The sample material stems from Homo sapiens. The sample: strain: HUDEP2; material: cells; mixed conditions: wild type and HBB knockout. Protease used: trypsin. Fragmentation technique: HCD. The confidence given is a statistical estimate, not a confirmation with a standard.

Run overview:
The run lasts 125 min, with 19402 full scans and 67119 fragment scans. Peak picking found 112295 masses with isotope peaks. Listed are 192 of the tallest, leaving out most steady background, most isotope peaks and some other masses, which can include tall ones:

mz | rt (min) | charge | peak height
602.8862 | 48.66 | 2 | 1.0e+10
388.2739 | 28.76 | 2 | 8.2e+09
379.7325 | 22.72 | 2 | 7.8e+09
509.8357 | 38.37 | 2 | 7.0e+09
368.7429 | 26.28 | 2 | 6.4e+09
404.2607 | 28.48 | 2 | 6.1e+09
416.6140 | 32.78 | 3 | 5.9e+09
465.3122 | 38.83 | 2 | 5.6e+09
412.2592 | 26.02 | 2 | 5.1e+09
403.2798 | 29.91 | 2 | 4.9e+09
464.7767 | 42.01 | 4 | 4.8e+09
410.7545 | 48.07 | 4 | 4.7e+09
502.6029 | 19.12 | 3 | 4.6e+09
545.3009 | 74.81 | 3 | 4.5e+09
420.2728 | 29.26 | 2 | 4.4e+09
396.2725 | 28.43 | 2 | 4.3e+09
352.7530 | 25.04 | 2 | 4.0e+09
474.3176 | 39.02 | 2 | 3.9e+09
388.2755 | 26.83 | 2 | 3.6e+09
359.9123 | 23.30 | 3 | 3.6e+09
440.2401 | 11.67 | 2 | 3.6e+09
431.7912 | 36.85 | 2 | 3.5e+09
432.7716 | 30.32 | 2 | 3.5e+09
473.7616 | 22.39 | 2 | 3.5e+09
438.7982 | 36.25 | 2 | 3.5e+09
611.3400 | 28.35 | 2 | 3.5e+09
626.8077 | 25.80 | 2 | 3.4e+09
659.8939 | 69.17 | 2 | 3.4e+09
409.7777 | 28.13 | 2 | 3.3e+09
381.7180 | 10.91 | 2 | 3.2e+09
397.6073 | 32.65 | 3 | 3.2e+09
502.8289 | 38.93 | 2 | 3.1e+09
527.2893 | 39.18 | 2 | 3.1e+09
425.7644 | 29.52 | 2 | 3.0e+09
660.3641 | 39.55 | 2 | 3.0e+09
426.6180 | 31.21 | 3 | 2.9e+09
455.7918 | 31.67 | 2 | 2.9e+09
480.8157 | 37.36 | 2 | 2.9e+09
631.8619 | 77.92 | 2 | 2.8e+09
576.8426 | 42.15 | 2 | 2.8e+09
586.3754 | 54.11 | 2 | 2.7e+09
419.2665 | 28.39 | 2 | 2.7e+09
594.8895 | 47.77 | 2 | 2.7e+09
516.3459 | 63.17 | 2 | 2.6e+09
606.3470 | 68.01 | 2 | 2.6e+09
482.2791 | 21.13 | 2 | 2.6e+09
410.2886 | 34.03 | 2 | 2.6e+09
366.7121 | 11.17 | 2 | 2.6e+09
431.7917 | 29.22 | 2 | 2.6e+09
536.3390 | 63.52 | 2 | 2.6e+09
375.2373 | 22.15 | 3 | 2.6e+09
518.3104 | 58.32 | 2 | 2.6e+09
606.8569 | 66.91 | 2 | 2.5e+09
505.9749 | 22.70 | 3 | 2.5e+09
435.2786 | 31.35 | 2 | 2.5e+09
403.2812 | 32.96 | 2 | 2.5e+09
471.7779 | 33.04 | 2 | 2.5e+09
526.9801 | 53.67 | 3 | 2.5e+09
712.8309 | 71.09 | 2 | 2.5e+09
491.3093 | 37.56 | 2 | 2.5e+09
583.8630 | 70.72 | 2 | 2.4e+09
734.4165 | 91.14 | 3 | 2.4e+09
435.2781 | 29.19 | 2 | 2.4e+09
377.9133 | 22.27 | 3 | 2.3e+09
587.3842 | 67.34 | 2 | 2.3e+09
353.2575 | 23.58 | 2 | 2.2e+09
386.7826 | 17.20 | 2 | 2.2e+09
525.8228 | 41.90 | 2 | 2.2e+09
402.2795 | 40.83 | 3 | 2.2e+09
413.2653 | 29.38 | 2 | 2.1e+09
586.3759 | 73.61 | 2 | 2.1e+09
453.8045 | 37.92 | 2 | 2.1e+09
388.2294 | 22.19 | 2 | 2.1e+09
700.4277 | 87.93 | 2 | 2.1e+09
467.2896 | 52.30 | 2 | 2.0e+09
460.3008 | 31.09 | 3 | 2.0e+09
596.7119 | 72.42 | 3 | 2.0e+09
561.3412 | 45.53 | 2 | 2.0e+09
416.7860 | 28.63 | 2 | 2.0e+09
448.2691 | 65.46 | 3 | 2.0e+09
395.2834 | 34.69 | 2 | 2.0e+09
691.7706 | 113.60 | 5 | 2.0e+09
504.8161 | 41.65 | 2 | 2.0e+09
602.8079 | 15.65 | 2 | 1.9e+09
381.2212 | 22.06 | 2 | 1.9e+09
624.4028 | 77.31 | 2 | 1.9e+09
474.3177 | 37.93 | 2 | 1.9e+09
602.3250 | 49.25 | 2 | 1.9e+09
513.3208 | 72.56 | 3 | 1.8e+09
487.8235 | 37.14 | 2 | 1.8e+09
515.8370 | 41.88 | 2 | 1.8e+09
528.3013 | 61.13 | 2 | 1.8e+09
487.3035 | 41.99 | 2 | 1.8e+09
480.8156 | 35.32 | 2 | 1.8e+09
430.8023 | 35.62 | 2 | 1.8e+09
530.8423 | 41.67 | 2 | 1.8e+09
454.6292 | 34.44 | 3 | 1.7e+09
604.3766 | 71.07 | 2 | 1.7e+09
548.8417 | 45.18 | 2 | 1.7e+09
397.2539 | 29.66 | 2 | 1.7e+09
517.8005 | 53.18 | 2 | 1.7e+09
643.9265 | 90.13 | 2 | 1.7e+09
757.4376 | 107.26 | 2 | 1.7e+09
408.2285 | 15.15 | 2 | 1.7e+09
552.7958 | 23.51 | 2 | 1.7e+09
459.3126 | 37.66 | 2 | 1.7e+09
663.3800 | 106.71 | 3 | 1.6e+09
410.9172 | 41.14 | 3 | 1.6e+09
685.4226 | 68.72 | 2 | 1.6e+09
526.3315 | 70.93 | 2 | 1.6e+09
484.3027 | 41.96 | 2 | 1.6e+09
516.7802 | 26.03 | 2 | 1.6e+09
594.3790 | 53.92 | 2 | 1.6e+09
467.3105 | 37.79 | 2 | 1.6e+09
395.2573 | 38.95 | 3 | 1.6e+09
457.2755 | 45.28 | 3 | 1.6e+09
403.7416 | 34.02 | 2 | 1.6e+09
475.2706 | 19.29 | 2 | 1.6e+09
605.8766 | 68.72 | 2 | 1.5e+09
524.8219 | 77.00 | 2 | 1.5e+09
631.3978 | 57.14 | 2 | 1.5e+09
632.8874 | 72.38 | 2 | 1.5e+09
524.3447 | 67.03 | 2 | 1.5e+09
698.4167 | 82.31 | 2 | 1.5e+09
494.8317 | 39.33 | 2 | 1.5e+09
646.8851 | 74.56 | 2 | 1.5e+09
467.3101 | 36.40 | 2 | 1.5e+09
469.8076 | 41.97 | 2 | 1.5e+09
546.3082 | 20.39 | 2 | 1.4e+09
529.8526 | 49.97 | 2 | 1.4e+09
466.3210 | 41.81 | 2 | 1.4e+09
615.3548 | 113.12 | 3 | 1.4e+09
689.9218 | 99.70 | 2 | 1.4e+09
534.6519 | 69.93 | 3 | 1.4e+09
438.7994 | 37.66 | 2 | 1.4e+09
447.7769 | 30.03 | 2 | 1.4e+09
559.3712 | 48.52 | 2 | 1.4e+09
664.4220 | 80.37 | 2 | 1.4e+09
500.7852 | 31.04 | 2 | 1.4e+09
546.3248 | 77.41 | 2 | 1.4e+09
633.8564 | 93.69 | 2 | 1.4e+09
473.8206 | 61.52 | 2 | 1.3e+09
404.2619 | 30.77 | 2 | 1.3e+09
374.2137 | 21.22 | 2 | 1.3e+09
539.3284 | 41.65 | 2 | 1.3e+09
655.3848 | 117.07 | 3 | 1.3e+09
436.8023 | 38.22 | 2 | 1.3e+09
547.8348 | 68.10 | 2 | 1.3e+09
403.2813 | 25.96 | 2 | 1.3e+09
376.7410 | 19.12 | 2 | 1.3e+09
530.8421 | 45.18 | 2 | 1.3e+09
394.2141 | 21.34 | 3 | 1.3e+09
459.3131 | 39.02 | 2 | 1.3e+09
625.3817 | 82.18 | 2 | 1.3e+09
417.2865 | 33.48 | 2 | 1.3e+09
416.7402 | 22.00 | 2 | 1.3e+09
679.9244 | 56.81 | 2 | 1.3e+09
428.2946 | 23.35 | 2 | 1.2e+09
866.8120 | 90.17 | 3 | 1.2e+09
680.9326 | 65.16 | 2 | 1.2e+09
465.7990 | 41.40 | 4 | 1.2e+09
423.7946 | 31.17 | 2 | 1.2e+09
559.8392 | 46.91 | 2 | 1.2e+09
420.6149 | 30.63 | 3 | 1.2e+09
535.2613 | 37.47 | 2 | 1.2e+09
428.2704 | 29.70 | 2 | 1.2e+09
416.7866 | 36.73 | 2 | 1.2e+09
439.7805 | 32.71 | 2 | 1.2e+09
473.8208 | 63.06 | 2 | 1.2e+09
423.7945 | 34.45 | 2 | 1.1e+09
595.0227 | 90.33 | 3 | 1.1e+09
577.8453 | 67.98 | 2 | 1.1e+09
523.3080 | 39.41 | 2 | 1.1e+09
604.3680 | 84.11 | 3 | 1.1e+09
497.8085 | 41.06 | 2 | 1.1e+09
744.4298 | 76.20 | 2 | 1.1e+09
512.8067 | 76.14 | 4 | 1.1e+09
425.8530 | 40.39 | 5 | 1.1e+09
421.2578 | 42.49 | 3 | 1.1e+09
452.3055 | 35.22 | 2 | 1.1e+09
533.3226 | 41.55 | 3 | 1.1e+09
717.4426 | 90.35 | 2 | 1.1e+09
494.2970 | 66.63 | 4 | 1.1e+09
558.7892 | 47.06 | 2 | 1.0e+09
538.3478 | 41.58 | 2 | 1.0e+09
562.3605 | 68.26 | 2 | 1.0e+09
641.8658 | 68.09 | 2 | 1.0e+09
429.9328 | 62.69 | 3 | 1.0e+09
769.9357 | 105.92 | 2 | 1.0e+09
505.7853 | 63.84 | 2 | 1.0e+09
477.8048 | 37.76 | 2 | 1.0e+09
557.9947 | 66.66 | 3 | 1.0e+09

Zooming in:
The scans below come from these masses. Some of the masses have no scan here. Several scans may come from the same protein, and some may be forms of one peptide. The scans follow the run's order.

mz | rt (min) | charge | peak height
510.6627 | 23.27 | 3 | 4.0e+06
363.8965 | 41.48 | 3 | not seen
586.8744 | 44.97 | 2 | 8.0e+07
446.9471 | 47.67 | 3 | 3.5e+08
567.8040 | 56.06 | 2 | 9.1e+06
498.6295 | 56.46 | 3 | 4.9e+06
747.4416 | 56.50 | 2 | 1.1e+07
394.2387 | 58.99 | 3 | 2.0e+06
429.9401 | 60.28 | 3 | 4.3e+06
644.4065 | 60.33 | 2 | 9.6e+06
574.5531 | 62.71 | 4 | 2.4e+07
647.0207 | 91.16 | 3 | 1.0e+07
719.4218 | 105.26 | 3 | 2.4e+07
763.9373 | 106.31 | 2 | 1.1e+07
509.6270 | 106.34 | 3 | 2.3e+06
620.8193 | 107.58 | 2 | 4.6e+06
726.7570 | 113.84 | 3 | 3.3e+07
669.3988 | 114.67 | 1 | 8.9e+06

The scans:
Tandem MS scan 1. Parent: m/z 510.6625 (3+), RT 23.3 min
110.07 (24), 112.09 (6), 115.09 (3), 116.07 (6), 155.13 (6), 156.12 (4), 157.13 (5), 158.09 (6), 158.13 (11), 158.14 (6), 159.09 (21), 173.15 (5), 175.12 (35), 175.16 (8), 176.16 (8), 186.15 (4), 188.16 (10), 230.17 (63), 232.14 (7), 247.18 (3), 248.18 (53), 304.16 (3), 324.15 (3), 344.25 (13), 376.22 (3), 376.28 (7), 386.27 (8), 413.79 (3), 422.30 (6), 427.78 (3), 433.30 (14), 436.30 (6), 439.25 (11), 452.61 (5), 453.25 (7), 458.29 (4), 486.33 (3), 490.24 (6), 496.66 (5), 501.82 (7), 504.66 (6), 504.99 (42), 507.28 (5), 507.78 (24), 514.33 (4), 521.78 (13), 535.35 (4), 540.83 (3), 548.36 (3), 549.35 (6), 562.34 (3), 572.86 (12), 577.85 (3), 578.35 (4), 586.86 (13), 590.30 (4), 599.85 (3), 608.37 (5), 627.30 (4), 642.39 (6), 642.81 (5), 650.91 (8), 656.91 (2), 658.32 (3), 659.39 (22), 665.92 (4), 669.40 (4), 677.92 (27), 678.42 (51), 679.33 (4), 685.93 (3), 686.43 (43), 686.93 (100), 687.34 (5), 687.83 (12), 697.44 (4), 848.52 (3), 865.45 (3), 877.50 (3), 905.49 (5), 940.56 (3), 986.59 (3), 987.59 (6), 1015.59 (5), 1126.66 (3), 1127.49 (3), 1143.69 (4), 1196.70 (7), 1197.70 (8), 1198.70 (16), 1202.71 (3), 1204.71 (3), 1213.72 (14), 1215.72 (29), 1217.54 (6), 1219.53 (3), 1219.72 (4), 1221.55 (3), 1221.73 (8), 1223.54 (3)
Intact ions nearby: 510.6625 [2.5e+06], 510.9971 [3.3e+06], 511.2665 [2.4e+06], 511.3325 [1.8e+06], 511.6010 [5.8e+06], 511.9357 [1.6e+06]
Interpretation: (+229.16)-RGAK(+229.16)PEGK(+229.16) (prob. 90%)
Identified fragments:
m/z 230.17: tag ion
m/z 504.99: prec-NH3 3+
m/z 659.39: y4
m/z 433.30: y2
m/z 572.86: y7 2+
m/z 386.27: b1
m/z 376.28: y1
m/z 112.09: R-NH3 immonium
m/z 549.35: b6 2+
m/z 504.66: prec-H2O 3+
m/z 436.30: b4 2+
m/z 514.33: b3
m/z 427.78: b4-NH3 2+
m/z 540.83: b6-NH3 2+
m/z 577.85: b7 2+
m/z 562.34: y3

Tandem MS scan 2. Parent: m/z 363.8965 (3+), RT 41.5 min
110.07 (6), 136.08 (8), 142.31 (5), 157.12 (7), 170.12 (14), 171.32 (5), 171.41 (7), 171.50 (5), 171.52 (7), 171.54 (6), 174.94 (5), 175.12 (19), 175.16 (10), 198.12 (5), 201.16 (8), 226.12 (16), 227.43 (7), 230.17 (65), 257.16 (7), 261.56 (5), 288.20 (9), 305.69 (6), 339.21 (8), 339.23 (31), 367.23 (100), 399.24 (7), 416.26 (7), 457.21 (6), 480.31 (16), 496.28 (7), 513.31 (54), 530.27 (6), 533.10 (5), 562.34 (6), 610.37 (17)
Interpretation: (+229.16)-HLPPQLR (prob. 99%)
Identified fragments:
m/z 367.23: b1
m/z 230.17: tag ion
m/z 513.31: y4
m/z 339.23: a1
m/z 175.12: y1
m/z 610.37: y5
m/z 226.12: internal-PQ
m/z 480.31: b2
m/z 288.20: y2
m/z 496.28: y4-NH3
m/z 399.24: y3-NH3
m/z 416.26: y3
m/z 257.16: y4 2+
m/z 110.07: H immonium
m/z 305.69: y5 2+
m/z 198.12: internal-PQ-CO

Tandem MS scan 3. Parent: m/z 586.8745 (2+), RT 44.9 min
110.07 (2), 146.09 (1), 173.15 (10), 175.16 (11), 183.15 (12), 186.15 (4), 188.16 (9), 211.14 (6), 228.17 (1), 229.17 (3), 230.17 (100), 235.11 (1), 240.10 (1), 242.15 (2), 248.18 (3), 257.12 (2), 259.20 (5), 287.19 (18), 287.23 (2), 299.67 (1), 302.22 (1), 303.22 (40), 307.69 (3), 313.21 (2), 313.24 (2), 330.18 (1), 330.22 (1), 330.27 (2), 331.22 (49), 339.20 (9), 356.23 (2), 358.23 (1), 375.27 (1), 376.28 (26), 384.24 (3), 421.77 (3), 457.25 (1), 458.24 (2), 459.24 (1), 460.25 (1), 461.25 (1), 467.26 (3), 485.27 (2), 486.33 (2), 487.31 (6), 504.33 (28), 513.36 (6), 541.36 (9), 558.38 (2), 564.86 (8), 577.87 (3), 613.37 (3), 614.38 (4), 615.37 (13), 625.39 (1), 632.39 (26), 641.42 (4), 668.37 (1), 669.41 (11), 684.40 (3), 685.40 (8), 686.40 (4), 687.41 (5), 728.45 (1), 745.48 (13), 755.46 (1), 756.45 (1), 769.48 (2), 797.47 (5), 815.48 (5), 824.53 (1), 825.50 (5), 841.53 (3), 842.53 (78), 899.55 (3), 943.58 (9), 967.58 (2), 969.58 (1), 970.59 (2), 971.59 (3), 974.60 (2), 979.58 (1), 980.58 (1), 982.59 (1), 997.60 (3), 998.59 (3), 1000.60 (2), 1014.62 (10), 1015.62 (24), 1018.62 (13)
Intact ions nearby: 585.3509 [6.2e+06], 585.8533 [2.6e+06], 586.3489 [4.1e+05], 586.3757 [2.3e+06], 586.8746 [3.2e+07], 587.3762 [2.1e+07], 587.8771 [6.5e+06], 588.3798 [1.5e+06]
Interpretation: (+229.16)-TPLAGQK(+229.16) (prob. 30%); or none of these (prob. 70%)
Identified fragments:
m/z 230.17: tag ion
m/z 842.53: y6
m/z 331.22: b1
m/z 303.22: a1
m/z 504.33: y2
m/z 632.39: y4
m/z 376.28: y1
m/z 615.37: y4-NH3
m/z 745.48: y5
m/z 183.15: internal-PL-CO
m/z 669.41: b5
m/z 541.36: b3
m/z 339.20: internal-PLAG
m/z 211.14: internal-PL
m/z 513.36: a3
m/z 487.31: y2-NH3
m/z 825.50: y6-NH3
m/z 797.47: b6
m/z 641.42: a5
m/z 614.38: y4-H2O
m/z 467.26: internal-PLAGQ
m/z 577.87: prec-H2O 2+
m/z 421.77: y6 2+
m/z 486.33: y2-H2O
m/z 257.12: internal-AGQ
m/z 769.48: a6
m/z 242.15: internal-LAG
m/z 728.45: y5-NH3

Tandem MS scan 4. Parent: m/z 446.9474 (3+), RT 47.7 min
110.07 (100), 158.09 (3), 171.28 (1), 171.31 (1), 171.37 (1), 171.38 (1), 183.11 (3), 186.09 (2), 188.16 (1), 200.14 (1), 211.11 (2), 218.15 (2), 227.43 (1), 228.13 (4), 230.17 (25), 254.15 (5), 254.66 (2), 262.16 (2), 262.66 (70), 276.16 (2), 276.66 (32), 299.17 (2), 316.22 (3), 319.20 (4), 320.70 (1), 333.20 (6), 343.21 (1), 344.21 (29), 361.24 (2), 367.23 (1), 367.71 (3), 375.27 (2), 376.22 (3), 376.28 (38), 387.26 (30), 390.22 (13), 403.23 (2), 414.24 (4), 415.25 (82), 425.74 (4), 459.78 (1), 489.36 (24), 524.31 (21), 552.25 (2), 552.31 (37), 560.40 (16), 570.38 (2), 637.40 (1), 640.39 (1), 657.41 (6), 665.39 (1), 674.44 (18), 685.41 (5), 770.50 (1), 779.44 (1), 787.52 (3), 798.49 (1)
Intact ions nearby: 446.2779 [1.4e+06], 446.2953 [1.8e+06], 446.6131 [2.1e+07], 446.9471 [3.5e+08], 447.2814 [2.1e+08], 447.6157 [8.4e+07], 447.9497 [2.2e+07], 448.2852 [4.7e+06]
Interpretation: (+229.16)-NAHLNALK(+229.16) (prob. 99%)
Identified fragments:
m/z 110.07: H immonium
m/z 415.25: b2
m/z 376.28: y1
m/z 552.31: b3
m/z 276.66: b3 2+
m/z 387.26: a2
m/z 344.21: b1
m/z 230.17: tag ion
m/z 489.36: y2
m/z 524.31: a3
m/z 674.44: y4
m/z 560.40: y3
m/z 390.22: b5 2+
m/z 333.20: b4 2+
m/z 657.41: y4-NH3
m/z 228.13: internal-LN
m/z 425.74: b6 2+
m/z 316.22: a1
m/z 158.09: internal-NA-CO
m/z 787.52: y5
m/z 186.09: internal-NA
m/z 299.17: internal-LNA
m/z 770.50: y5-NH3
m/z 637.40: a4
m/z 779.44: b5
m/z 665.39: b4
m/z 200.14: internal-LN-CO

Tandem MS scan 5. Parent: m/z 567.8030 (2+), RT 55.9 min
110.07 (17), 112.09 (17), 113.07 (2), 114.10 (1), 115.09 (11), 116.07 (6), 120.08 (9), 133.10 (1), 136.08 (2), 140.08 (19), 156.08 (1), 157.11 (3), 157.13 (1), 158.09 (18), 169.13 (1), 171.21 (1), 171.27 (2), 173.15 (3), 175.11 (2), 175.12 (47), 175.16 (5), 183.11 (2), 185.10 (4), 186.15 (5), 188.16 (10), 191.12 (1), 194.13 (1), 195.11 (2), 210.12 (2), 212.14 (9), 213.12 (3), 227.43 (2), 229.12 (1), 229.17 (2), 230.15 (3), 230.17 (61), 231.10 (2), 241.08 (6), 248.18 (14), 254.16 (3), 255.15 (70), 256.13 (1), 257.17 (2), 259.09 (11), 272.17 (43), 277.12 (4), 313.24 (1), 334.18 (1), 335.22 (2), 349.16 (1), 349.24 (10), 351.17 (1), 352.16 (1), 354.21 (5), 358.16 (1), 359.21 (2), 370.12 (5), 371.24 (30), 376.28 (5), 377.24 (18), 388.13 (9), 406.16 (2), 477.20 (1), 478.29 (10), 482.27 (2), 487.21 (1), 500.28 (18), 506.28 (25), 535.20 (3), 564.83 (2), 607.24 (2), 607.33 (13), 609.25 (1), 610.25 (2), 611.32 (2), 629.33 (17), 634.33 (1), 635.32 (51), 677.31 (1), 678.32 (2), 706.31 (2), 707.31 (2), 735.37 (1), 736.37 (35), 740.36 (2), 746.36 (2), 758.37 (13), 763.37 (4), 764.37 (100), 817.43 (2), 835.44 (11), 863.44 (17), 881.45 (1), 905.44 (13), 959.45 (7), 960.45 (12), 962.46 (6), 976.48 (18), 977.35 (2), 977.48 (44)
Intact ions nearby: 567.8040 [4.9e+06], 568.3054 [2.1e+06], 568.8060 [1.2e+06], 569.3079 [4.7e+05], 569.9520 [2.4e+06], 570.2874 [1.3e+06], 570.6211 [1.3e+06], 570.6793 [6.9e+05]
Interpretation: (+229.16)-FEEEVPR (prob. 99%)
Identified fragments:
m/z 764.37: b4
m/z 255.15: y2-NH3
m/z 230.17: tag ion
m/z 635.32: b3
m/z 175.12: y1
m/z 272.17: y2
m/z 736.37: a4
m/z 371.24: y3
m/z 506.28: b2
m/z 500.28: y4
m/z 377.24: b1
m/z 158.09: y1-NH3
m/z 863.44: b5
m/z 629.33: y5
m/z 112.09: R-NH3 immonium
m/z 607.33: a3
m/z 758.37: y6
m/z 259.09: internal-EE
m/z 835.44: a5
m/z 349.24: a1
m/z 478.29: a2
m/z 120.08: F immonium
m/z 388.13: internal-EEE
m/z 241.08: internal-EE-H2O
m/z 354.21: y3-NH3
m/z 370.12: internal-EEE-H2O
m/z 254.16: y2-H2O
m/z 157.11: y1-H2O
m/z 740.36: y6-H2O
m/z 482.27: y4-H2O
m/z 611.32: y5-H2O
m/z 231.10: internal-EE-CO
m/z 746.36: b4-H2O
m/z 229.12: internal-EV
m/z 487.21: internal-EEEV
m/z 358.16: internal-EEV

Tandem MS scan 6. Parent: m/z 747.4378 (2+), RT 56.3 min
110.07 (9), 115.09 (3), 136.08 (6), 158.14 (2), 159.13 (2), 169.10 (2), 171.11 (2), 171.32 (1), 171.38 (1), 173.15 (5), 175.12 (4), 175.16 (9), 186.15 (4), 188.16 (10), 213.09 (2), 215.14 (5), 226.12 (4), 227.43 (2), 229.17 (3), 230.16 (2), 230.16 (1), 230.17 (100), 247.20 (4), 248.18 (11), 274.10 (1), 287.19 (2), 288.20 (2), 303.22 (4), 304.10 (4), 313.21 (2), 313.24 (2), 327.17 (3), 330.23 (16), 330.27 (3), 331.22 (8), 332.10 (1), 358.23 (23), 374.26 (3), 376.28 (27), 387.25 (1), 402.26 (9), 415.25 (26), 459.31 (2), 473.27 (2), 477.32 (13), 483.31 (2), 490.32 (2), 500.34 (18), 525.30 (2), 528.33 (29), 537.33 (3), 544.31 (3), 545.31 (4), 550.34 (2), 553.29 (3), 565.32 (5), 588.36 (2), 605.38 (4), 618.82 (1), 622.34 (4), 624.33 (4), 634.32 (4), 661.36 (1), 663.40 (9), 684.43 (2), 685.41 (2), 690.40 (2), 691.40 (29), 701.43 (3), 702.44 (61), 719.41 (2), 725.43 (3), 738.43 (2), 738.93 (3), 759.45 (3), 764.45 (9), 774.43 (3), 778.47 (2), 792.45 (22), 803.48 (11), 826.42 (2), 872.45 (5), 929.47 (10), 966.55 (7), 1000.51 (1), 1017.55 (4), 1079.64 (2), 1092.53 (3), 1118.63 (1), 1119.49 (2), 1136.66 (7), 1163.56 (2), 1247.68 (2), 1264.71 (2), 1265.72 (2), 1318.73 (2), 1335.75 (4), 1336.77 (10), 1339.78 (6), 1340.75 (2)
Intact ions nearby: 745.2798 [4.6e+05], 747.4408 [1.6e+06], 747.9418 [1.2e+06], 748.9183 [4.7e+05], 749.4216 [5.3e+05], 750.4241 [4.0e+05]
Interpretation: (+229.16)-QGLYTPQTK(+229.16) (prob. 99%)
Identified fragments:
m/z 230.17: tag ion
m/z 702.44: y4
m/z 528.33: b3
m/z 691.40: b4
m/z 376.28: y1
m/z 415.25: b2
m/z 358.23: b1
m/z 792.45: b5
m/z 500.34: a3
m/z 330.23: a1
m/z 477.32: y2
m/z 803.48: y5
m/z 663.40: a4
m/z 764.45: a5
m/z 966.55: y6
m/z 1136.66: y8
m/z 136.08: Y immonium
m/z 605.38: y3
m/z 226.12: internal-PQ
m/z 1017.55: b7
m/z 327.17: internal-TPQ
m/z 738.93: prec-NH3 2+
m/z 774.43: b5-H2O
m/z 1079.64: y7
m/z 684.43: y4-H2O
m/z 588.36: y3-NH3
m/z 738.43: prec-H2O 2+
m/z 459.31: y2-H2O
m/z 171.11: internal-GL
m/z 685.41: y4-NH3
m/z 387.25: a2

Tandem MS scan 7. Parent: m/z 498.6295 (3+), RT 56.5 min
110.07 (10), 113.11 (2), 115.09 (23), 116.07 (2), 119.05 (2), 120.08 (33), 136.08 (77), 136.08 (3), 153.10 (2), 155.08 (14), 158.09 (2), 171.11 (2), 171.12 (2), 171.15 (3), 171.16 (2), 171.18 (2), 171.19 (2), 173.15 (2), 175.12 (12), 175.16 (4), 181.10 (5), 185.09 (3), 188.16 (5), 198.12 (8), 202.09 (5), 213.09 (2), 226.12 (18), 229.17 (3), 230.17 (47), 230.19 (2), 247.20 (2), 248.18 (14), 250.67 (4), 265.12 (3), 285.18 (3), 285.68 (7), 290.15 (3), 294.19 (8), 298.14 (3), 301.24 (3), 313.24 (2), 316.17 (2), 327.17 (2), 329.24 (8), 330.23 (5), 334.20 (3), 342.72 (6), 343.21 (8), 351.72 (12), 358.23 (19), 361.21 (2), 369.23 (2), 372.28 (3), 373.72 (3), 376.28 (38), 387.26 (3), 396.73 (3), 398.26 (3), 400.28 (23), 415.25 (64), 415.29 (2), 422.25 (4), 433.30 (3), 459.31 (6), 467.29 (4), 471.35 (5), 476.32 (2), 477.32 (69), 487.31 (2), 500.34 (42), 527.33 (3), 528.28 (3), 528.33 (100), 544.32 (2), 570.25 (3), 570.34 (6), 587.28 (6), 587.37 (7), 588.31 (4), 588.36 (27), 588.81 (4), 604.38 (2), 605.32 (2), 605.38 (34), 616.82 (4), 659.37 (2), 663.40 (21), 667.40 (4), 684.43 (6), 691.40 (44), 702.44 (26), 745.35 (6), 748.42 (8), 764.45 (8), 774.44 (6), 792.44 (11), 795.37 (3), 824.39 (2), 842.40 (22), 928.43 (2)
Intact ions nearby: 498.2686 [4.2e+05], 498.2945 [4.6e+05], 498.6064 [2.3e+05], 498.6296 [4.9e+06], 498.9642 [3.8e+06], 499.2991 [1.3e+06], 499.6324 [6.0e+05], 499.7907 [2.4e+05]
The same neutral mass as scan 6, at another charge and at about the same time. Shared peaks include that scan's b2, b3, b4, b5, y1, y2, y3 and y4.
Interpretation: (+229.16)-QGLYTPQTK(+229.16) (prob. 99%)
Identified fragments:
m/z 528.33: b3
m/z 136.08: Y immonium
m/z 477.32: y2
m/z 415.25: b2
m/z 230.17: tag ion
m/z 691.40: b4
m/z 500.34: a3
m/z 376.28: y1
m/z 605.38: y3
m/z 588.36: y3-NH3
m/z 702.44: y4
m/z 663.40: a4
m/z 358.23: b1
m/z 226.12: internal-PQ
m/z 351.72: y4 2+
m/z 792.44: b5
m/z 764.45: a5
m/z 198.12: internal-PQ-CO
m/z 294.19: y3-H2O 2+
m/z 343.21: y4-NH3 2+
m/z 587.37: y3-H2O
m/z 342.72: y4-H2O 2+
m/z 774.44: b5-H2O
m/z 459.31: y2-H2O
m/z 684.43: y4-H2O
m/z 330.23: a1
m/z 387.26: a2
m/z 265.12: internal-YT
m/z 171.11: internal-GL
m/z 327.17: internal-TPQ

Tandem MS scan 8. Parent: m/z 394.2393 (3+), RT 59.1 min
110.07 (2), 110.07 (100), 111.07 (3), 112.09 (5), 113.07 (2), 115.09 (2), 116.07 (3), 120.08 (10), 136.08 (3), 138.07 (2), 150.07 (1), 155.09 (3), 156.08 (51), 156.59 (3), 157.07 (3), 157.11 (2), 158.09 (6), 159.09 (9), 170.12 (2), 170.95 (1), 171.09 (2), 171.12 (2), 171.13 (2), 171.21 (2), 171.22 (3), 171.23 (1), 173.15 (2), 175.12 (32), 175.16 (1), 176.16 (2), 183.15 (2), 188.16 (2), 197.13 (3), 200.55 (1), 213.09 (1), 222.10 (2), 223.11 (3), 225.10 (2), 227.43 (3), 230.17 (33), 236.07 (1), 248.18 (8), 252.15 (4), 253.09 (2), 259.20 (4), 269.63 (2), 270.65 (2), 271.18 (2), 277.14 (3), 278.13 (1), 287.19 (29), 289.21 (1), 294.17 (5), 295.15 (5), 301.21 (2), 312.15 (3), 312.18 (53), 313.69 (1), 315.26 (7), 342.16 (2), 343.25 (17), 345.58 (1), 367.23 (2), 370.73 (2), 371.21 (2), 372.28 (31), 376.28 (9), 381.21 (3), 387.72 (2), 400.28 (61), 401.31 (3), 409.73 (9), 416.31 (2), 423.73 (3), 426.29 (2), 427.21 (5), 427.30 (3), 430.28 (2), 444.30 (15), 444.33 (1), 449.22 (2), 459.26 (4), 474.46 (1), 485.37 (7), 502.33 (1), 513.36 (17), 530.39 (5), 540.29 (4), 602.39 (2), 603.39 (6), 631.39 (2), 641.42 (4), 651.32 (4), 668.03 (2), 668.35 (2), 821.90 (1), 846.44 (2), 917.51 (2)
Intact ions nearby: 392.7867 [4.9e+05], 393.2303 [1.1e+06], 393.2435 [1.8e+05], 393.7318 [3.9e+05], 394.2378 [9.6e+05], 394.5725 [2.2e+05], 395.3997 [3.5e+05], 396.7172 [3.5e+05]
Interpretation: (+229.16)-GLLQLDHR (prob. 99%)
Identified fragments:
m/z 110.07: H immonium
m/z 400.28: b2
m/z 312.18: y2
m/z 230.17: tag ion
m/z 175.12: y1
m/z 372.28: a2
m/z 287.19: b1
m/z 513.36: b3
m/z 485.37: a3
m/z 158.09: y1-NH3
m/z 112.09: R-NH3 immonium
m/z 295.15: y2-NH3
m/z 294.17: y2-H2O
m/z 427.21: y3
m/z 651.32: y5-NH3
m/z 641.42: b4
m/z 540.29: y4
m/z 259.20: a1
m/z 156.59: y2 2+
m/z 253.09: internal-DH
m/z 668.35: y5
m/z 157.11: y1-H2O
m/z 270.65: y4 2+
m/z 225.10: internal-DH-CO

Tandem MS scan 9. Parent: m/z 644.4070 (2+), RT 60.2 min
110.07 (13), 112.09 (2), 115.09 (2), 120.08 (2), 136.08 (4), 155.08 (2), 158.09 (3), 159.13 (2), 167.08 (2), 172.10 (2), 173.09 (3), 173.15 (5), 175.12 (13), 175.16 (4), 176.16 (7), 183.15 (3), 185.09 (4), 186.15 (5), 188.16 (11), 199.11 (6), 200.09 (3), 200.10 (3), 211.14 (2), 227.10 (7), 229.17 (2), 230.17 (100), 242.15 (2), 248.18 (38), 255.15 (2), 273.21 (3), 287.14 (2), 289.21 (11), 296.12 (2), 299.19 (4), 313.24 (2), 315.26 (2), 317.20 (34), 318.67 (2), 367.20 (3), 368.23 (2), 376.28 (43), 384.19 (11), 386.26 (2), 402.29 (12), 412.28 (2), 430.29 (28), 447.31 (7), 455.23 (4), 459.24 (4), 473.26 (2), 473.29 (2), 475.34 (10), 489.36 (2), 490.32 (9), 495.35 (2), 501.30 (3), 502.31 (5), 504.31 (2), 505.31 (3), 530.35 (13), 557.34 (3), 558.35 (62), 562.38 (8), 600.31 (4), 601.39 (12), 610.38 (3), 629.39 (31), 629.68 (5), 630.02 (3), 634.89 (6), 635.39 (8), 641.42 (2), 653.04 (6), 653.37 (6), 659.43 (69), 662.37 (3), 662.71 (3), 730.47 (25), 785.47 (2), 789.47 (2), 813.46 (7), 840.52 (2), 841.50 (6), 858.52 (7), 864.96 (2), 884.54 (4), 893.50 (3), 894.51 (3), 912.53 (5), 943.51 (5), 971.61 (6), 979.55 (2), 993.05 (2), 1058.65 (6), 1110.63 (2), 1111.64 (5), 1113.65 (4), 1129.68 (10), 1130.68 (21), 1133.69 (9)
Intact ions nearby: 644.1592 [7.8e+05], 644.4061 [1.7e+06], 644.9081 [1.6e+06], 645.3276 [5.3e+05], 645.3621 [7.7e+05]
Interpretation: (+229.16)-SLQAPSVK(+229.16) (prob. 99%)
Identified fragments:
m/z 230.17: tag ion
m/z 659.43: y4
m/z 558.35: b3
m/z 376.28: y1
m/z 317.20: b1
m/z 629.39: b4
m/z 430.29: b2
m/z 730.47: y5
m/z 530.35: a3
m/z 601.39: a4
m/z 402.29: a2
m/z 289.21: a1
m/z 384.19: internal-QAPS
m/z 475.34: y2
m/z 562.38: y3
m/z 813.46: b6
m/z 858.52: y6
m/z 971.61: y7
m/z 841.50: y6-NH3
m/z 912.53: b7
m/z 884.54: a7
m/z 185.09: internal-PS
m/z 200.10: internal-QA
m/z 840.52: y6-H2O
m/z 412.28: b2-H2O
m/z 242.15: internal-LQ
m/z 641.42: y4-H2O
m/z 785.47: a6
m/z 167.08: internal-PS-H2O

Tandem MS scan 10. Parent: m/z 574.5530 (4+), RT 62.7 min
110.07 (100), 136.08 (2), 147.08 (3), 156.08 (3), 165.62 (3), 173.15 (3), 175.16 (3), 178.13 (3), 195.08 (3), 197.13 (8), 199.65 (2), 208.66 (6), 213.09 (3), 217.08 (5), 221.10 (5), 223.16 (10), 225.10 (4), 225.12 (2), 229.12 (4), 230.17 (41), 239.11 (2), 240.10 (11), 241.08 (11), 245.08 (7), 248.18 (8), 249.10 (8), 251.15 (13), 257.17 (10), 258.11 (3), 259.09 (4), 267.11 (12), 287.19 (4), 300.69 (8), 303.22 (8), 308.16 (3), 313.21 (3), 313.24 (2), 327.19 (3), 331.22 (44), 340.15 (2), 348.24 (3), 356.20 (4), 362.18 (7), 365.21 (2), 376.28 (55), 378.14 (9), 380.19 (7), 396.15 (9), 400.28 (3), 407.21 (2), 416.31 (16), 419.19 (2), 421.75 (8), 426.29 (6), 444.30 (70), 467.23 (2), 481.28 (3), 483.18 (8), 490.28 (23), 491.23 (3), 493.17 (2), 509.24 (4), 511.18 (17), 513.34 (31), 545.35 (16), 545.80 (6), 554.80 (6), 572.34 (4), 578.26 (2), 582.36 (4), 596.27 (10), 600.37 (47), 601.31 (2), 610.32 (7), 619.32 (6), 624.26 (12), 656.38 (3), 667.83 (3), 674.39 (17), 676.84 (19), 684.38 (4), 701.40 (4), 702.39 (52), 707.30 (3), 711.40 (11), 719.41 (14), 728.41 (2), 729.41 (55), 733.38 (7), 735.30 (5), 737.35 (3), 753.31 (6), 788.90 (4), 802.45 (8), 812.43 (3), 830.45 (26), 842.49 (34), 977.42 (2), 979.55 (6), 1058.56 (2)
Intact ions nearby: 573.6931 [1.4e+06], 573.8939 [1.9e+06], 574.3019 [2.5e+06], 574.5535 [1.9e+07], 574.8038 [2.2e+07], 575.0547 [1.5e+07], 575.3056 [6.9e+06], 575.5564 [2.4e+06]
Interpretation: (+229.16)-TIEEQLDEEHLESHK(+229.16) (prob. 99%)
Identified fragments:
m/z 110.07: H immonium
m/z 444.30: b2
m/z 729.41: y4
m/z 376.28: y1
m/z 702.39: b4
m/z 600.37: y3
m/z 331.22: b1
m/z 230.17: tag ion
m/z 842.49: y5
m/z 513.34: y2
m/z 830.45: b5
m/z 490.28: y6 2+
m/z 676.84: y9 2+
m/z 511.18: internal-DEEH
m/z 674.39: a4
m/z 545.35: a3
m/z 416.31: a2
m/z 251.15: internal-HL
m/z 267.11: internal-EH
m/z 241.08: internal-EE-H2O
m/z 711.40: y4-H2O
m/z 240.10: internal-EQ-H2O
m/z 257.17: y2 2+
m/z 223.16: internal-HL-CO
m/z 396.15: internal-EEH
m/z 378.14: internal-EEH-H2O
m/z 802.45: a5
m/z 249.10: internal-EH-H2O
m/z 300.69: y3 2+
m/z 303.22: a1
m/z 421.75: y5 2+
m/z 245.08: internal-DE
m/z 733.38: y10 2+
m/z 380.19: internal-EHL
m/z 610.32: y8-H2O 2+
m/z 362.18: internal-EHL-H2O
m/z 619.32: y8 2+
m/z 979.55: y6
m/z 554.80: y7 2+
m/z 426.29: b2-H2O
m/z 545.80: y7-H2O 2+
m/z 217.08: internal-ES
m/z 259.09: internal-EE
m/z 788.90: y11-NH3 2+
m/z 684.38: b4-H2O
m/z 582.36: y3-H2O
m/z 229.12: internal-LD
m/z 509.24: internal-EEHL
m/z 356.20: y4-H2O 2+
m/z 225.10: internal-SH
m/z 667.83: y9-H2O 2+
m/z 258.11: internal-EQ
m/z 481.28: y6-H2O 2+
m/z 812.43: b5-H2O
m/z 327.19: y6 3+
m/z 365.21: y4 2+
m/z 239.11: internal-EH-CO
m/z 1058.56: b7
m/z 467.23: internal-HLES

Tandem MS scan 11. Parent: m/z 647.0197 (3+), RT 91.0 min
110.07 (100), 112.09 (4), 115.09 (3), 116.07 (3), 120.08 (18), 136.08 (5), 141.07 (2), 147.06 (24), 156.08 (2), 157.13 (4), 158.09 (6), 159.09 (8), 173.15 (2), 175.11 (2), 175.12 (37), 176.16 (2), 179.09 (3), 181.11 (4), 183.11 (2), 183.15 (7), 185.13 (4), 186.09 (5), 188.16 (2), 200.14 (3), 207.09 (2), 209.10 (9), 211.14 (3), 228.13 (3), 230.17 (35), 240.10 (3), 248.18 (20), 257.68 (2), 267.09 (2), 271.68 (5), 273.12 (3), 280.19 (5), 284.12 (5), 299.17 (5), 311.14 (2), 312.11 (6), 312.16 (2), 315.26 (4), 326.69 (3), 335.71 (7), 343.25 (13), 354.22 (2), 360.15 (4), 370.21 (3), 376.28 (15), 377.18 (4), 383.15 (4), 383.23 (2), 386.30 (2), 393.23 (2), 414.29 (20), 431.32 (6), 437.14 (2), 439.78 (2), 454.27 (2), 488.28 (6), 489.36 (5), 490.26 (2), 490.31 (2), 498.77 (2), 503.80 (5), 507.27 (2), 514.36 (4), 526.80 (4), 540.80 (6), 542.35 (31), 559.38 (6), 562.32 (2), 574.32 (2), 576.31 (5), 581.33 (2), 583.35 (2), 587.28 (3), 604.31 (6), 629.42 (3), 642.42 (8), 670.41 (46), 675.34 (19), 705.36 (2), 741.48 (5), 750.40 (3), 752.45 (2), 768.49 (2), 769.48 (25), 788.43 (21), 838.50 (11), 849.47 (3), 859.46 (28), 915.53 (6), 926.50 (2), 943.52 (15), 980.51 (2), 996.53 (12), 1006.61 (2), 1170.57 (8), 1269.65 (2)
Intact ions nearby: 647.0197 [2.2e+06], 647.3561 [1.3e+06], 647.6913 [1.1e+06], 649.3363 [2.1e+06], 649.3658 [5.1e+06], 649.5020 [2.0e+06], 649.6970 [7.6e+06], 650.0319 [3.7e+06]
Interpretation: [+229.1629]-LAQQVC[+71.0371]HAIANISDR (prob. 90%)
Identified fragments:
m/z 110.07: H immonium
m/z 670.41: b4
m/z 175.12: y1
m/z 230.17: tag ion
m/z 542.35: b3
m/z 859.46: y8
m/z 769.48: b5
m/z 788.43: y7
m/z 414.29: b2
m/z 675.34: y6
m/z 943.52: b6
m/z 343.25: b1
m/z 996.53: y9
m/z 209.10: internal-HA
m/z 642.42: a4
m/z 1170.57: y10
m/z 915.53: a6
m/z 540.80: b7 2+
m/z 312.11: internal-C[+71.0371]H
m/z 604.31: y5
m/z 158.09: y1-NH3
m/z 284.12: internal-C[+71.0371]H-CO
m/z 299.17: internal-IAN
m/z 186.09: internal-AN
m/z 741.48: a5
m/z 576.31: b8 2+
m/z 315.26: a1
m/z 181.11: internal-HA-CO
m/z 112.09: R-NH3 immonium
m/z 185.13: internal-AI
m/z 377.18: y3
m/z 514.36: a3
m/z 383.15: internal-C[+71.0371]HA
m/z 157.13: internal-AI-CO
m/z 360.15: y3-NH3
m/z 228.13: internal-QV
m/z 200.14: internal-QV-CO
m/z 370.21: internal-AIAN
m/z 587.28: y5-NH3
m/z 273.12: y2-NH3
m/z 386.30: a2
m/z 498.77: y9 2+
m/z 393.23: internal-HAIA
m/z 490.26: y4
m/z 752.45: b5-NH3
m/z 1269.65: y11
m/z 926.50: b6-NH3

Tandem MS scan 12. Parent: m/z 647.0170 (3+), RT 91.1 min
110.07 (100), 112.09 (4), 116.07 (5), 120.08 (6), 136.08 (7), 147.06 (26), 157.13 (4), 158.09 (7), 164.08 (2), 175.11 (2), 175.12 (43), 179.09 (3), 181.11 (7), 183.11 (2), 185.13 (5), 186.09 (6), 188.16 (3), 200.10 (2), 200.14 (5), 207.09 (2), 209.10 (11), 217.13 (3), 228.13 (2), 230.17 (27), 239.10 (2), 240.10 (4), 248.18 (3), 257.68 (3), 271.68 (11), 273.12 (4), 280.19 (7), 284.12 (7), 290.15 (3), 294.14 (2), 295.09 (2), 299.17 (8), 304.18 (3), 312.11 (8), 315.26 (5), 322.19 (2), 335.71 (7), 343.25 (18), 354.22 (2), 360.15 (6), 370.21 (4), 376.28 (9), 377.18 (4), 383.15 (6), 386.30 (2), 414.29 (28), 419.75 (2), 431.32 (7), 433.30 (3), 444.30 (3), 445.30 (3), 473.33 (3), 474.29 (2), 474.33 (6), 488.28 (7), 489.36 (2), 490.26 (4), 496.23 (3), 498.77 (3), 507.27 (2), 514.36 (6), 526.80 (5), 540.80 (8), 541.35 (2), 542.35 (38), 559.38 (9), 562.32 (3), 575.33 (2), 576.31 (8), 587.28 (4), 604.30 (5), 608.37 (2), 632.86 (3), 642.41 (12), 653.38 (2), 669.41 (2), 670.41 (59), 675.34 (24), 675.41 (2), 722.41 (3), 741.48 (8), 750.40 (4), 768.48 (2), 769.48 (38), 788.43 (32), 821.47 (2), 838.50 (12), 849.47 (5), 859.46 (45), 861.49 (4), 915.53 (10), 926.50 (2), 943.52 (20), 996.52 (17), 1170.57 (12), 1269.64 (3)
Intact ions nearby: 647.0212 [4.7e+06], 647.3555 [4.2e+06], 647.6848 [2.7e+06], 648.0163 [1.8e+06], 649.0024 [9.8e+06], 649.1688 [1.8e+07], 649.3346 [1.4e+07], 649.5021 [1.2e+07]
Same precursor as scan 11 and at about the same time. The peaks in common include that scan's y5, y6, y7, y8, y9, y9 2+, y10 and y11.
Interpretation: [+229.1629]-LAQQVC[+71.0371]HAIANISDR (prob. 90%)
Identified fragments:
m/z 110.07: H immonium
m/z 670.41: b4
m/z 859.46: y8
m/z 175.12: y1
m/z 769.48: b5
m/z 542.35: b3
m/z 788.43: y7
m/z 414.29: b2
m/z 230.17: tag ion
m/z 675.34: y6
m/z 943.52: b6
m/z 343.25: b1
m/z 996.52: y9
m/z 1170.57: y10
m/z 642.41: a4
m/z 209.10: internal-HA
m/z 915.53: a6
m/z 540.80: b7 2+
m/z 741.48: a5
m/z 312.11: internal-C[+71.0371]H
m/z 299.17: internal-IAN
m/z 576.31: b8 2+
m/z 181.11: internal-HA-CO
m/z 284.12: internal-C[+71.0371]H-CO
m/z 158.09: y1-NH3
m/z 186.09: internal-AN
m/z 514.36: a3
m/z 360.15: y3-NH3
m/z 383.15: internal-C[+71.0371]HA
m/z 185.13: internal-AI
m/z 604.30: y5
m/z 315.26: a1
m/z 200.14: internal-QV-CO
m/z 273.12: y2-NH3
m/z 157.13: internal-AI-CO
m/z 377.18: y3
m/z 370.21: internal-AIAN
m/z 587.28: y5-NH3
m/z 490.26: y4
m/z 112.09: R-NH3 immonium
m/z 632.86: b9 2+
m/z 1269.64: y11
m/z 290.15: y2
m/z 498.77: y9 2+
m/z 496.23: internal-C[+71.0371]HAI
m/z 322.19: internal-HAI
m/z 200.10: internal-AQ
m/z 653.38: b4-NH3
m/z 386.30: a2
m/z 228.13: internal-QV
m/z 926.50: b6-NH3
m/z 294.14: y5-NH3 2+

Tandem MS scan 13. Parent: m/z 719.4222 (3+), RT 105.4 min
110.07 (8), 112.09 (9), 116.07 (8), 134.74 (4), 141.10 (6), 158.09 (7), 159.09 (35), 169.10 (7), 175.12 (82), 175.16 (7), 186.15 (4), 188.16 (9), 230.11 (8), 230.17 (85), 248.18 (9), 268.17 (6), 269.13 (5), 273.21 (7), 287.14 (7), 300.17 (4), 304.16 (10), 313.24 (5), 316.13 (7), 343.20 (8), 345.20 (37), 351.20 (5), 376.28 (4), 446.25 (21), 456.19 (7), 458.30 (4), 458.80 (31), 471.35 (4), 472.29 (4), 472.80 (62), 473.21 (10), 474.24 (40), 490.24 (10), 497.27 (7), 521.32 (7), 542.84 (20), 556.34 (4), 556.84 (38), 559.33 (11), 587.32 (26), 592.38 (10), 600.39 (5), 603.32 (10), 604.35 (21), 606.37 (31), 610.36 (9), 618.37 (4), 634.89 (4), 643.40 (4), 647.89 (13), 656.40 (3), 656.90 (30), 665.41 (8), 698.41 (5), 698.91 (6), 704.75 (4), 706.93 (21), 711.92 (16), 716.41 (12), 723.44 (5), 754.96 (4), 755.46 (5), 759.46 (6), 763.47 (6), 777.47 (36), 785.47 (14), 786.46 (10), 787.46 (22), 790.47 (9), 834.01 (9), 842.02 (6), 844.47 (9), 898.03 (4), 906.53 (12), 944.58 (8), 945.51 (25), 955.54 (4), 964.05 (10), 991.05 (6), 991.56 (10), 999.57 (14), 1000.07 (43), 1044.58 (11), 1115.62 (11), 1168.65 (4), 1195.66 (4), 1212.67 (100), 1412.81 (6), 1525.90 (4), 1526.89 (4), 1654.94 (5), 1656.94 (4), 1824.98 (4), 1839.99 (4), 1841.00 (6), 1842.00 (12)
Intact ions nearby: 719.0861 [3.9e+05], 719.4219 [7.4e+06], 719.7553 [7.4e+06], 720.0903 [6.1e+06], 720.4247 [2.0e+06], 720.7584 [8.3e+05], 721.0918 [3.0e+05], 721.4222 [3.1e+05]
Interpretation: (+229.16)-DELK(+229.16)PAVTQLLWER (prob. 99%)
Identified fragments:
m/z 1212.67: y10
m/z 230.17: tag ion
m/z 175.12: y1
m/z 472.80: b4 2+
m/z 474.24: b2
m/z 556.84: b6 2+
m/z 345.20: b1
m/z 777.47: b10 2+
m/z 159.09: W immonium
m/z 606.37: b7 2+
m/z 656.90: b8 2+
m/z 587.32: b3
m/z 945.51: y7
m/z 446.25: a2
m/z 711.92: b9-H2O 2+
m/z 785.47: y11 2+
m/z 647.89: b8-H2O 2+
m/z 906.53: y13 2+
m/z 716.41: y5
m/z 1115.62: y9
m/z 1044.58: y8
m/z 559.33: a3
m/z 473.21: y3-NH3
m/z 603.32: y4
m/z 304.16: y2
m/z 490.24: y3
m/z 844.47: y6
m/z 610.36: internal-PAVTQL
m/z 834.01: b11 2+
m/z 112.09: R-NH3 immonium
m/z 230.11: internal-TQ
m/z 343.20: internal-TQL
m/z 944.58: b4
m/z 521.32: b5 2+
m/z 158.09: y1-NH3
m/z 287.14: y2-NH3
m/z 169.10: internal-PA
m/z 316.13: internal-WE
m/z 497.27: internal-PAVTQ
m/z 842.02: y12 2+
m/z 141.10: internal-PA-CO
m/z 268.17: internal-PAV
m/z 600.39: internal-ELK(+229.16)
m/z 300.17: internal-LW
m/z 1195.66: y10-NH3
m/z 471.35: internal-LK(+229.16)
m/z 898.03: y13-NH3 2+

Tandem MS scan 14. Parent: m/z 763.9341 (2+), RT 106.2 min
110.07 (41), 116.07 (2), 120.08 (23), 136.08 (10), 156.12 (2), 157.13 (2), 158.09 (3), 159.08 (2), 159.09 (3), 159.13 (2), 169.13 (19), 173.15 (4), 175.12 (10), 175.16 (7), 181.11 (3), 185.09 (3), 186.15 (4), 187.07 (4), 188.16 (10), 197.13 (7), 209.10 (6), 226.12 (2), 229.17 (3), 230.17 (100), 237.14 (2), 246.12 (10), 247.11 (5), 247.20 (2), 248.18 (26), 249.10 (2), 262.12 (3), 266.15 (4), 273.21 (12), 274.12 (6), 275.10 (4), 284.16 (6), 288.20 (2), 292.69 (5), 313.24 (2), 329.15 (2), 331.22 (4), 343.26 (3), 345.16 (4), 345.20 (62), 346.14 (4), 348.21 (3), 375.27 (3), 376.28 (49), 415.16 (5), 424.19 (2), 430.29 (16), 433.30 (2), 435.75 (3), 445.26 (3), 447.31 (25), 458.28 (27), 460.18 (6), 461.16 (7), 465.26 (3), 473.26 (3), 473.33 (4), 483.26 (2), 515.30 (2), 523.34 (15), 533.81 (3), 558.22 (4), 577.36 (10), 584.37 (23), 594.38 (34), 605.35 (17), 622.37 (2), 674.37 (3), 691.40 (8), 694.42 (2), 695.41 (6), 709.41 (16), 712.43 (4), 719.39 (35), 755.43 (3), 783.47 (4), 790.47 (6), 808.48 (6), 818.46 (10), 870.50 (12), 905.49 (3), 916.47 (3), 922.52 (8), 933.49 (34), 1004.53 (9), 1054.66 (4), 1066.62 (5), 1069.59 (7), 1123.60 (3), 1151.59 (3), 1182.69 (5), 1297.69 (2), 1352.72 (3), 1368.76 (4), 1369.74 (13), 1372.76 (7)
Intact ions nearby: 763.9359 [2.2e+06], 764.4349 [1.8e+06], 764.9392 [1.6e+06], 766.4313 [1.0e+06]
Interpretation: (+229.16)-DLFNVDAFK(+229.16) (prob. 99%)
Identified fragments:
m/z 230.17: tag ion
m/z 345.20: b1
m/z 376.28: y1
m/z 719.39: b4
m/z 933.49: b6
m/z 594.38: y3
m/z 458.28: b2
m/z 120.08: F immonium
m/z 605.35: b3
m/z 709.41: y4
m/z 430.29: a2
m/z 523.34: y2
m/z 577.36: a3
m/z 818.46: b5
m/z 1004.53: b7
m/z 922.52: y6
m/z 691.40: y4-H2O
m/z 1069.59: y7
m/z 808.48: y5
m/z 790.47: y5-H2O
m/z 187.07: internal-DA
m/z 755.43: prec-NH3 2+
m/z 916.47: b6-NH3
m/z 1151.59: b8
m/z 262.12: internal-FN
m/z 905.49: y6-NH3
m/z 1123.60: a8
m/z 159.08: internal-DA-CO
m/z 329.15: internal-NVD

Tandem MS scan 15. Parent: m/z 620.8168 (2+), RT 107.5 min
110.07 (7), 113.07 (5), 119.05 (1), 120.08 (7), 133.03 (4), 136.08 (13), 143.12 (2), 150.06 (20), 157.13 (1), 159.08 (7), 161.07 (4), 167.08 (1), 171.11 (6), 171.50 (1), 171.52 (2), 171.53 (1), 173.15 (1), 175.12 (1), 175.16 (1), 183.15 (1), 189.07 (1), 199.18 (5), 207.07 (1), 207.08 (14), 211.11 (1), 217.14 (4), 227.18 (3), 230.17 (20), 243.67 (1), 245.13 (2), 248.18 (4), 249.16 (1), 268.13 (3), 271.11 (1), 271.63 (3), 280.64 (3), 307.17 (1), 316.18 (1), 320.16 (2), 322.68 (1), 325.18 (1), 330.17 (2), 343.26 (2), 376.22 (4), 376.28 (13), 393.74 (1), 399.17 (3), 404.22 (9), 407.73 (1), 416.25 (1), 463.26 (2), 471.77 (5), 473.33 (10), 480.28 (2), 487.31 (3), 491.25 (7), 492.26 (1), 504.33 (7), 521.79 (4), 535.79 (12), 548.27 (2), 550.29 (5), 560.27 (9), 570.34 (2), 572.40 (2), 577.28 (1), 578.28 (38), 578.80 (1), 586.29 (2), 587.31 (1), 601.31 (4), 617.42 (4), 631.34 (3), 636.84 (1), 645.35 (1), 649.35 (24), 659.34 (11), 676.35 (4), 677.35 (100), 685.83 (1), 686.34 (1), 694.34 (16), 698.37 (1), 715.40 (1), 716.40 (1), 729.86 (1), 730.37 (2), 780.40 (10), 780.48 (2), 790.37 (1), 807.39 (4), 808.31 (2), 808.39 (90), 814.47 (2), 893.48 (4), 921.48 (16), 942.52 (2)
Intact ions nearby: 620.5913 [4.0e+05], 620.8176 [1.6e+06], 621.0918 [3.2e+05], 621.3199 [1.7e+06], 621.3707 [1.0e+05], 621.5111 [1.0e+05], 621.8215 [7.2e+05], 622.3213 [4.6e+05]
Interpretation: [+229.1629]-C[+71.0371]SSVMLLGM (prob. 90%)
Identified fragments:
m/z 677.35: b4
m/z 808.39: b5
m/z 578.28: b3
m/z 649.35: a4
m/z 230.17: tag ion
m/z 150.06: y1
m/z 921.48: b6
m/z 207.08: y2
m/z 659.34: b4-H2O
m/z 780.40: a5
m/z 560.27: b3-H2O
m/z 404.22: b1
m/z 491.25: b2
m/z 171.11: internal-LG
m/z 199.18: internal-LL-CO
m/z 550.29: a3
m/z 217.14: internal-ML-CO
m/z 893.48: a6
m/z 376.22: a1
m/z 227.18: internal-LL
m/z 463.26: a2
m/z 320.16: y3
m/z 143.12: internal-LG-CO
m/z 245.13: internal-ML
m/z 189.07: y2-H2O

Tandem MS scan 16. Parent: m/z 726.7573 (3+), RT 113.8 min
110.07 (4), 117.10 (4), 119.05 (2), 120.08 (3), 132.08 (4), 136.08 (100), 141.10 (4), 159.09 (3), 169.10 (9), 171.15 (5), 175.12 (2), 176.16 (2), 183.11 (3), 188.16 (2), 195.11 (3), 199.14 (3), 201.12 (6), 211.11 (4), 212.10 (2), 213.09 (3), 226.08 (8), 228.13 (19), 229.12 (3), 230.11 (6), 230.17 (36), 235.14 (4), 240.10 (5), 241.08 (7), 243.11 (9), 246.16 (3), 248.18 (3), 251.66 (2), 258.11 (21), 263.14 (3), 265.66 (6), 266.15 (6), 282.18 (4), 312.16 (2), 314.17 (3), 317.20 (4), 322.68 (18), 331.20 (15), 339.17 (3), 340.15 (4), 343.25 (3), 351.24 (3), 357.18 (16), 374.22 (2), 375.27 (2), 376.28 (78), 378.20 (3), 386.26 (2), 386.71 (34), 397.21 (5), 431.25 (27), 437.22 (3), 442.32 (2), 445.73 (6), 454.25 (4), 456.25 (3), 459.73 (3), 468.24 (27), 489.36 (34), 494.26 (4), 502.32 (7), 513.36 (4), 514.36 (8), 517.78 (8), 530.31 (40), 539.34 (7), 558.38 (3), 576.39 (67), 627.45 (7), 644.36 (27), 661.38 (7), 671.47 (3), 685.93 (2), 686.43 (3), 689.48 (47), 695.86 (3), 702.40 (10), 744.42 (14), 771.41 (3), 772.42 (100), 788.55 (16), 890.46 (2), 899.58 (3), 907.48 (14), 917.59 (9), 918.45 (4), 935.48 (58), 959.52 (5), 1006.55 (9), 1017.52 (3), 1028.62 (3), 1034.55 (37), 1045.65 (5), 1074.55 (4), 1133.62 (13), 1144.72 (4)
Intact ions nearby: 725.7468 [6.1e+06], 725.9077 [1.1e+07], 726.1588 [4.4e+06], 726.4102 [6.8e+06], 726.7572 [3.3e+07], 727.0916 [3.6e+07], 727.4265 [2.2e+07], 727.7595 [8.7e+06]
Interpretation: (+229.16)-SGGVNQYVVQEVLSIK(+229.16) (prob. 99%)
Identified fragments:
m/z 136.08: Y immonium
m/z 772.42: b6
m/z 376.28: y1
m/z 576.39: y3
m/z 935.48: b7
m/z 689.48: y4
m/z 530.31: b4
m/z 1034.55: b8
m/z 230.17: tag ion
m/z 489.36: y2
m/z 431.25: b3
m/z 644.36: b5
m/z 258.11: internal-QE
m/z 228.13: internal-VQ
m/z 357.18: internal-VQE
m/z 788.55: y5
m/z 744.42: a6
m/z 907.48: a7
m/z 1133.62: b9
m/z 917.59: y6
m/z 243.11: internal-NQ
m/z 1006.55: a8
m/z 502.32: a4
m/z 201.12: internal-LS
m/z 230.11: internal-QE-CO
m/z 240.10: internal-QE-H2O
m/z 1045.65: y7
m/z 171.15: internal-VV-CO
m/z 235.14: internal-YV-CO
m/z 211.11: internal-EV-H2O
m/z 1144.72: y8
m/z 317.20: b1
m/z 918.45: b7-NH3
m/z 183.11: internal-LS-H2O
m/z 199.14: internal-VV
m/z 263.14: internal-YV
m/z 1017.52: b8-NH3
m/z 339.17: internal-VQE-H2O
m/z 229.12: internal-EV
m/z 899.58: y6-H2O
m/z 456.25: internal-VVQE
m/z 1028.62: y7-NH3
m/z 558.38: y3-H2O
m/z 671.47: y4-H2O
m/z 374.22: b2
m/z 386.26: y5-NH3 2+

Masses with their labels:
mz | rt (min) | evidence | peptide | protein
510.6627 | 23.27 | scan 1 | (+229.16)-RGAK(+229.16)PEGK(+229.16) | NCAPD2
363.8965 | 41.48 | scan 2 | (+229.16)-HLPPQLR | NCAPD2
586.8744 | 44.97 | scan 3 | (+229.16)-TPLAGQK(+229.16) (only a guess) | -
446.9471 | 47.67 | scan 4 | (+229.16)-NAHLNALK(+229.16) | NCAPD2
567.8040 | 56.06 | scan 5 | (+229.16)-FEEEVPR | NDC80
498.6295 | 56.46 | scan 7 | (+229.16)-QGLYTPQTK(+229.16) | NDC80
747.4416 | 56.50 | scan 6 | (+229.16)-QGLYTPQTK(+229.16) | NDC80
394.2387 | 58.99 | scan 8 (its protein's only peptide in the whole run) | (+229.16)-GLLQLDHR | RSAD1 (rests on one peptide)
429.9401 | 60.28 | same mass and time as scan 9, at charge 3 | (+229.16)-SLQAPSVK(+229.16) | NDC80
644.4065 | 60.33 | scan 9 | (+229.16)-SLQAPSVK(+229.16) | NDC80
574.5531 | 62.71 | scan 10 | (+229.16)-TIEEQLDEEHLESHK(+229.16) | PALM2AKAP2
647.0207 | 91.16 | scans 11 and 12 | [+229.1629]-LAQQVC[+71.0371]HAIANISDR | NCAPD2
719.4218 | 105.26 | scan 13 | (+229.16)-DELK(+229.16)PAVTQLLWER | NCAPD2
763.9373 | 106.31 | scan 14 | (+229.16)-DLFNVDAFK(+229.16) | NDC80
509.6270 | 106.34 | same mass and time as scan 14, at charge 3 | (+229.16)-DLFNVDAFK(+229.16) | NDC80
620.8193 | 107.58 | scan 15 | [+229.1629]-C[+71.0371]SSVMLLGM | NCAPD2
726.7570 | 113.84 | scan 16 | (+229.16)-SGGVNQYVVQEVLSIK(+229.16) | NCAPD2
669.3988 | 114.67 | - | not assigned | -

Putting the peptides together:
- Scans 1, 2, 4, 11, 12, 13, 15 and 16: 7 peptides of Condensin complex subunit 1 (NCAPD2, Q15021). These scans cover residues 20-42, 111-118, 746-759, 772-780, 811-825 and 1272-1279 of its 1401 residues.
- Scans 5, 6, 7, 9 and 14: 4 peptides of Kinetochore protein NDC80 homolog (NDC80, O14777). These scans cover residues 27-35, 116-123, 147-153 and 256-264 of its 642 residues.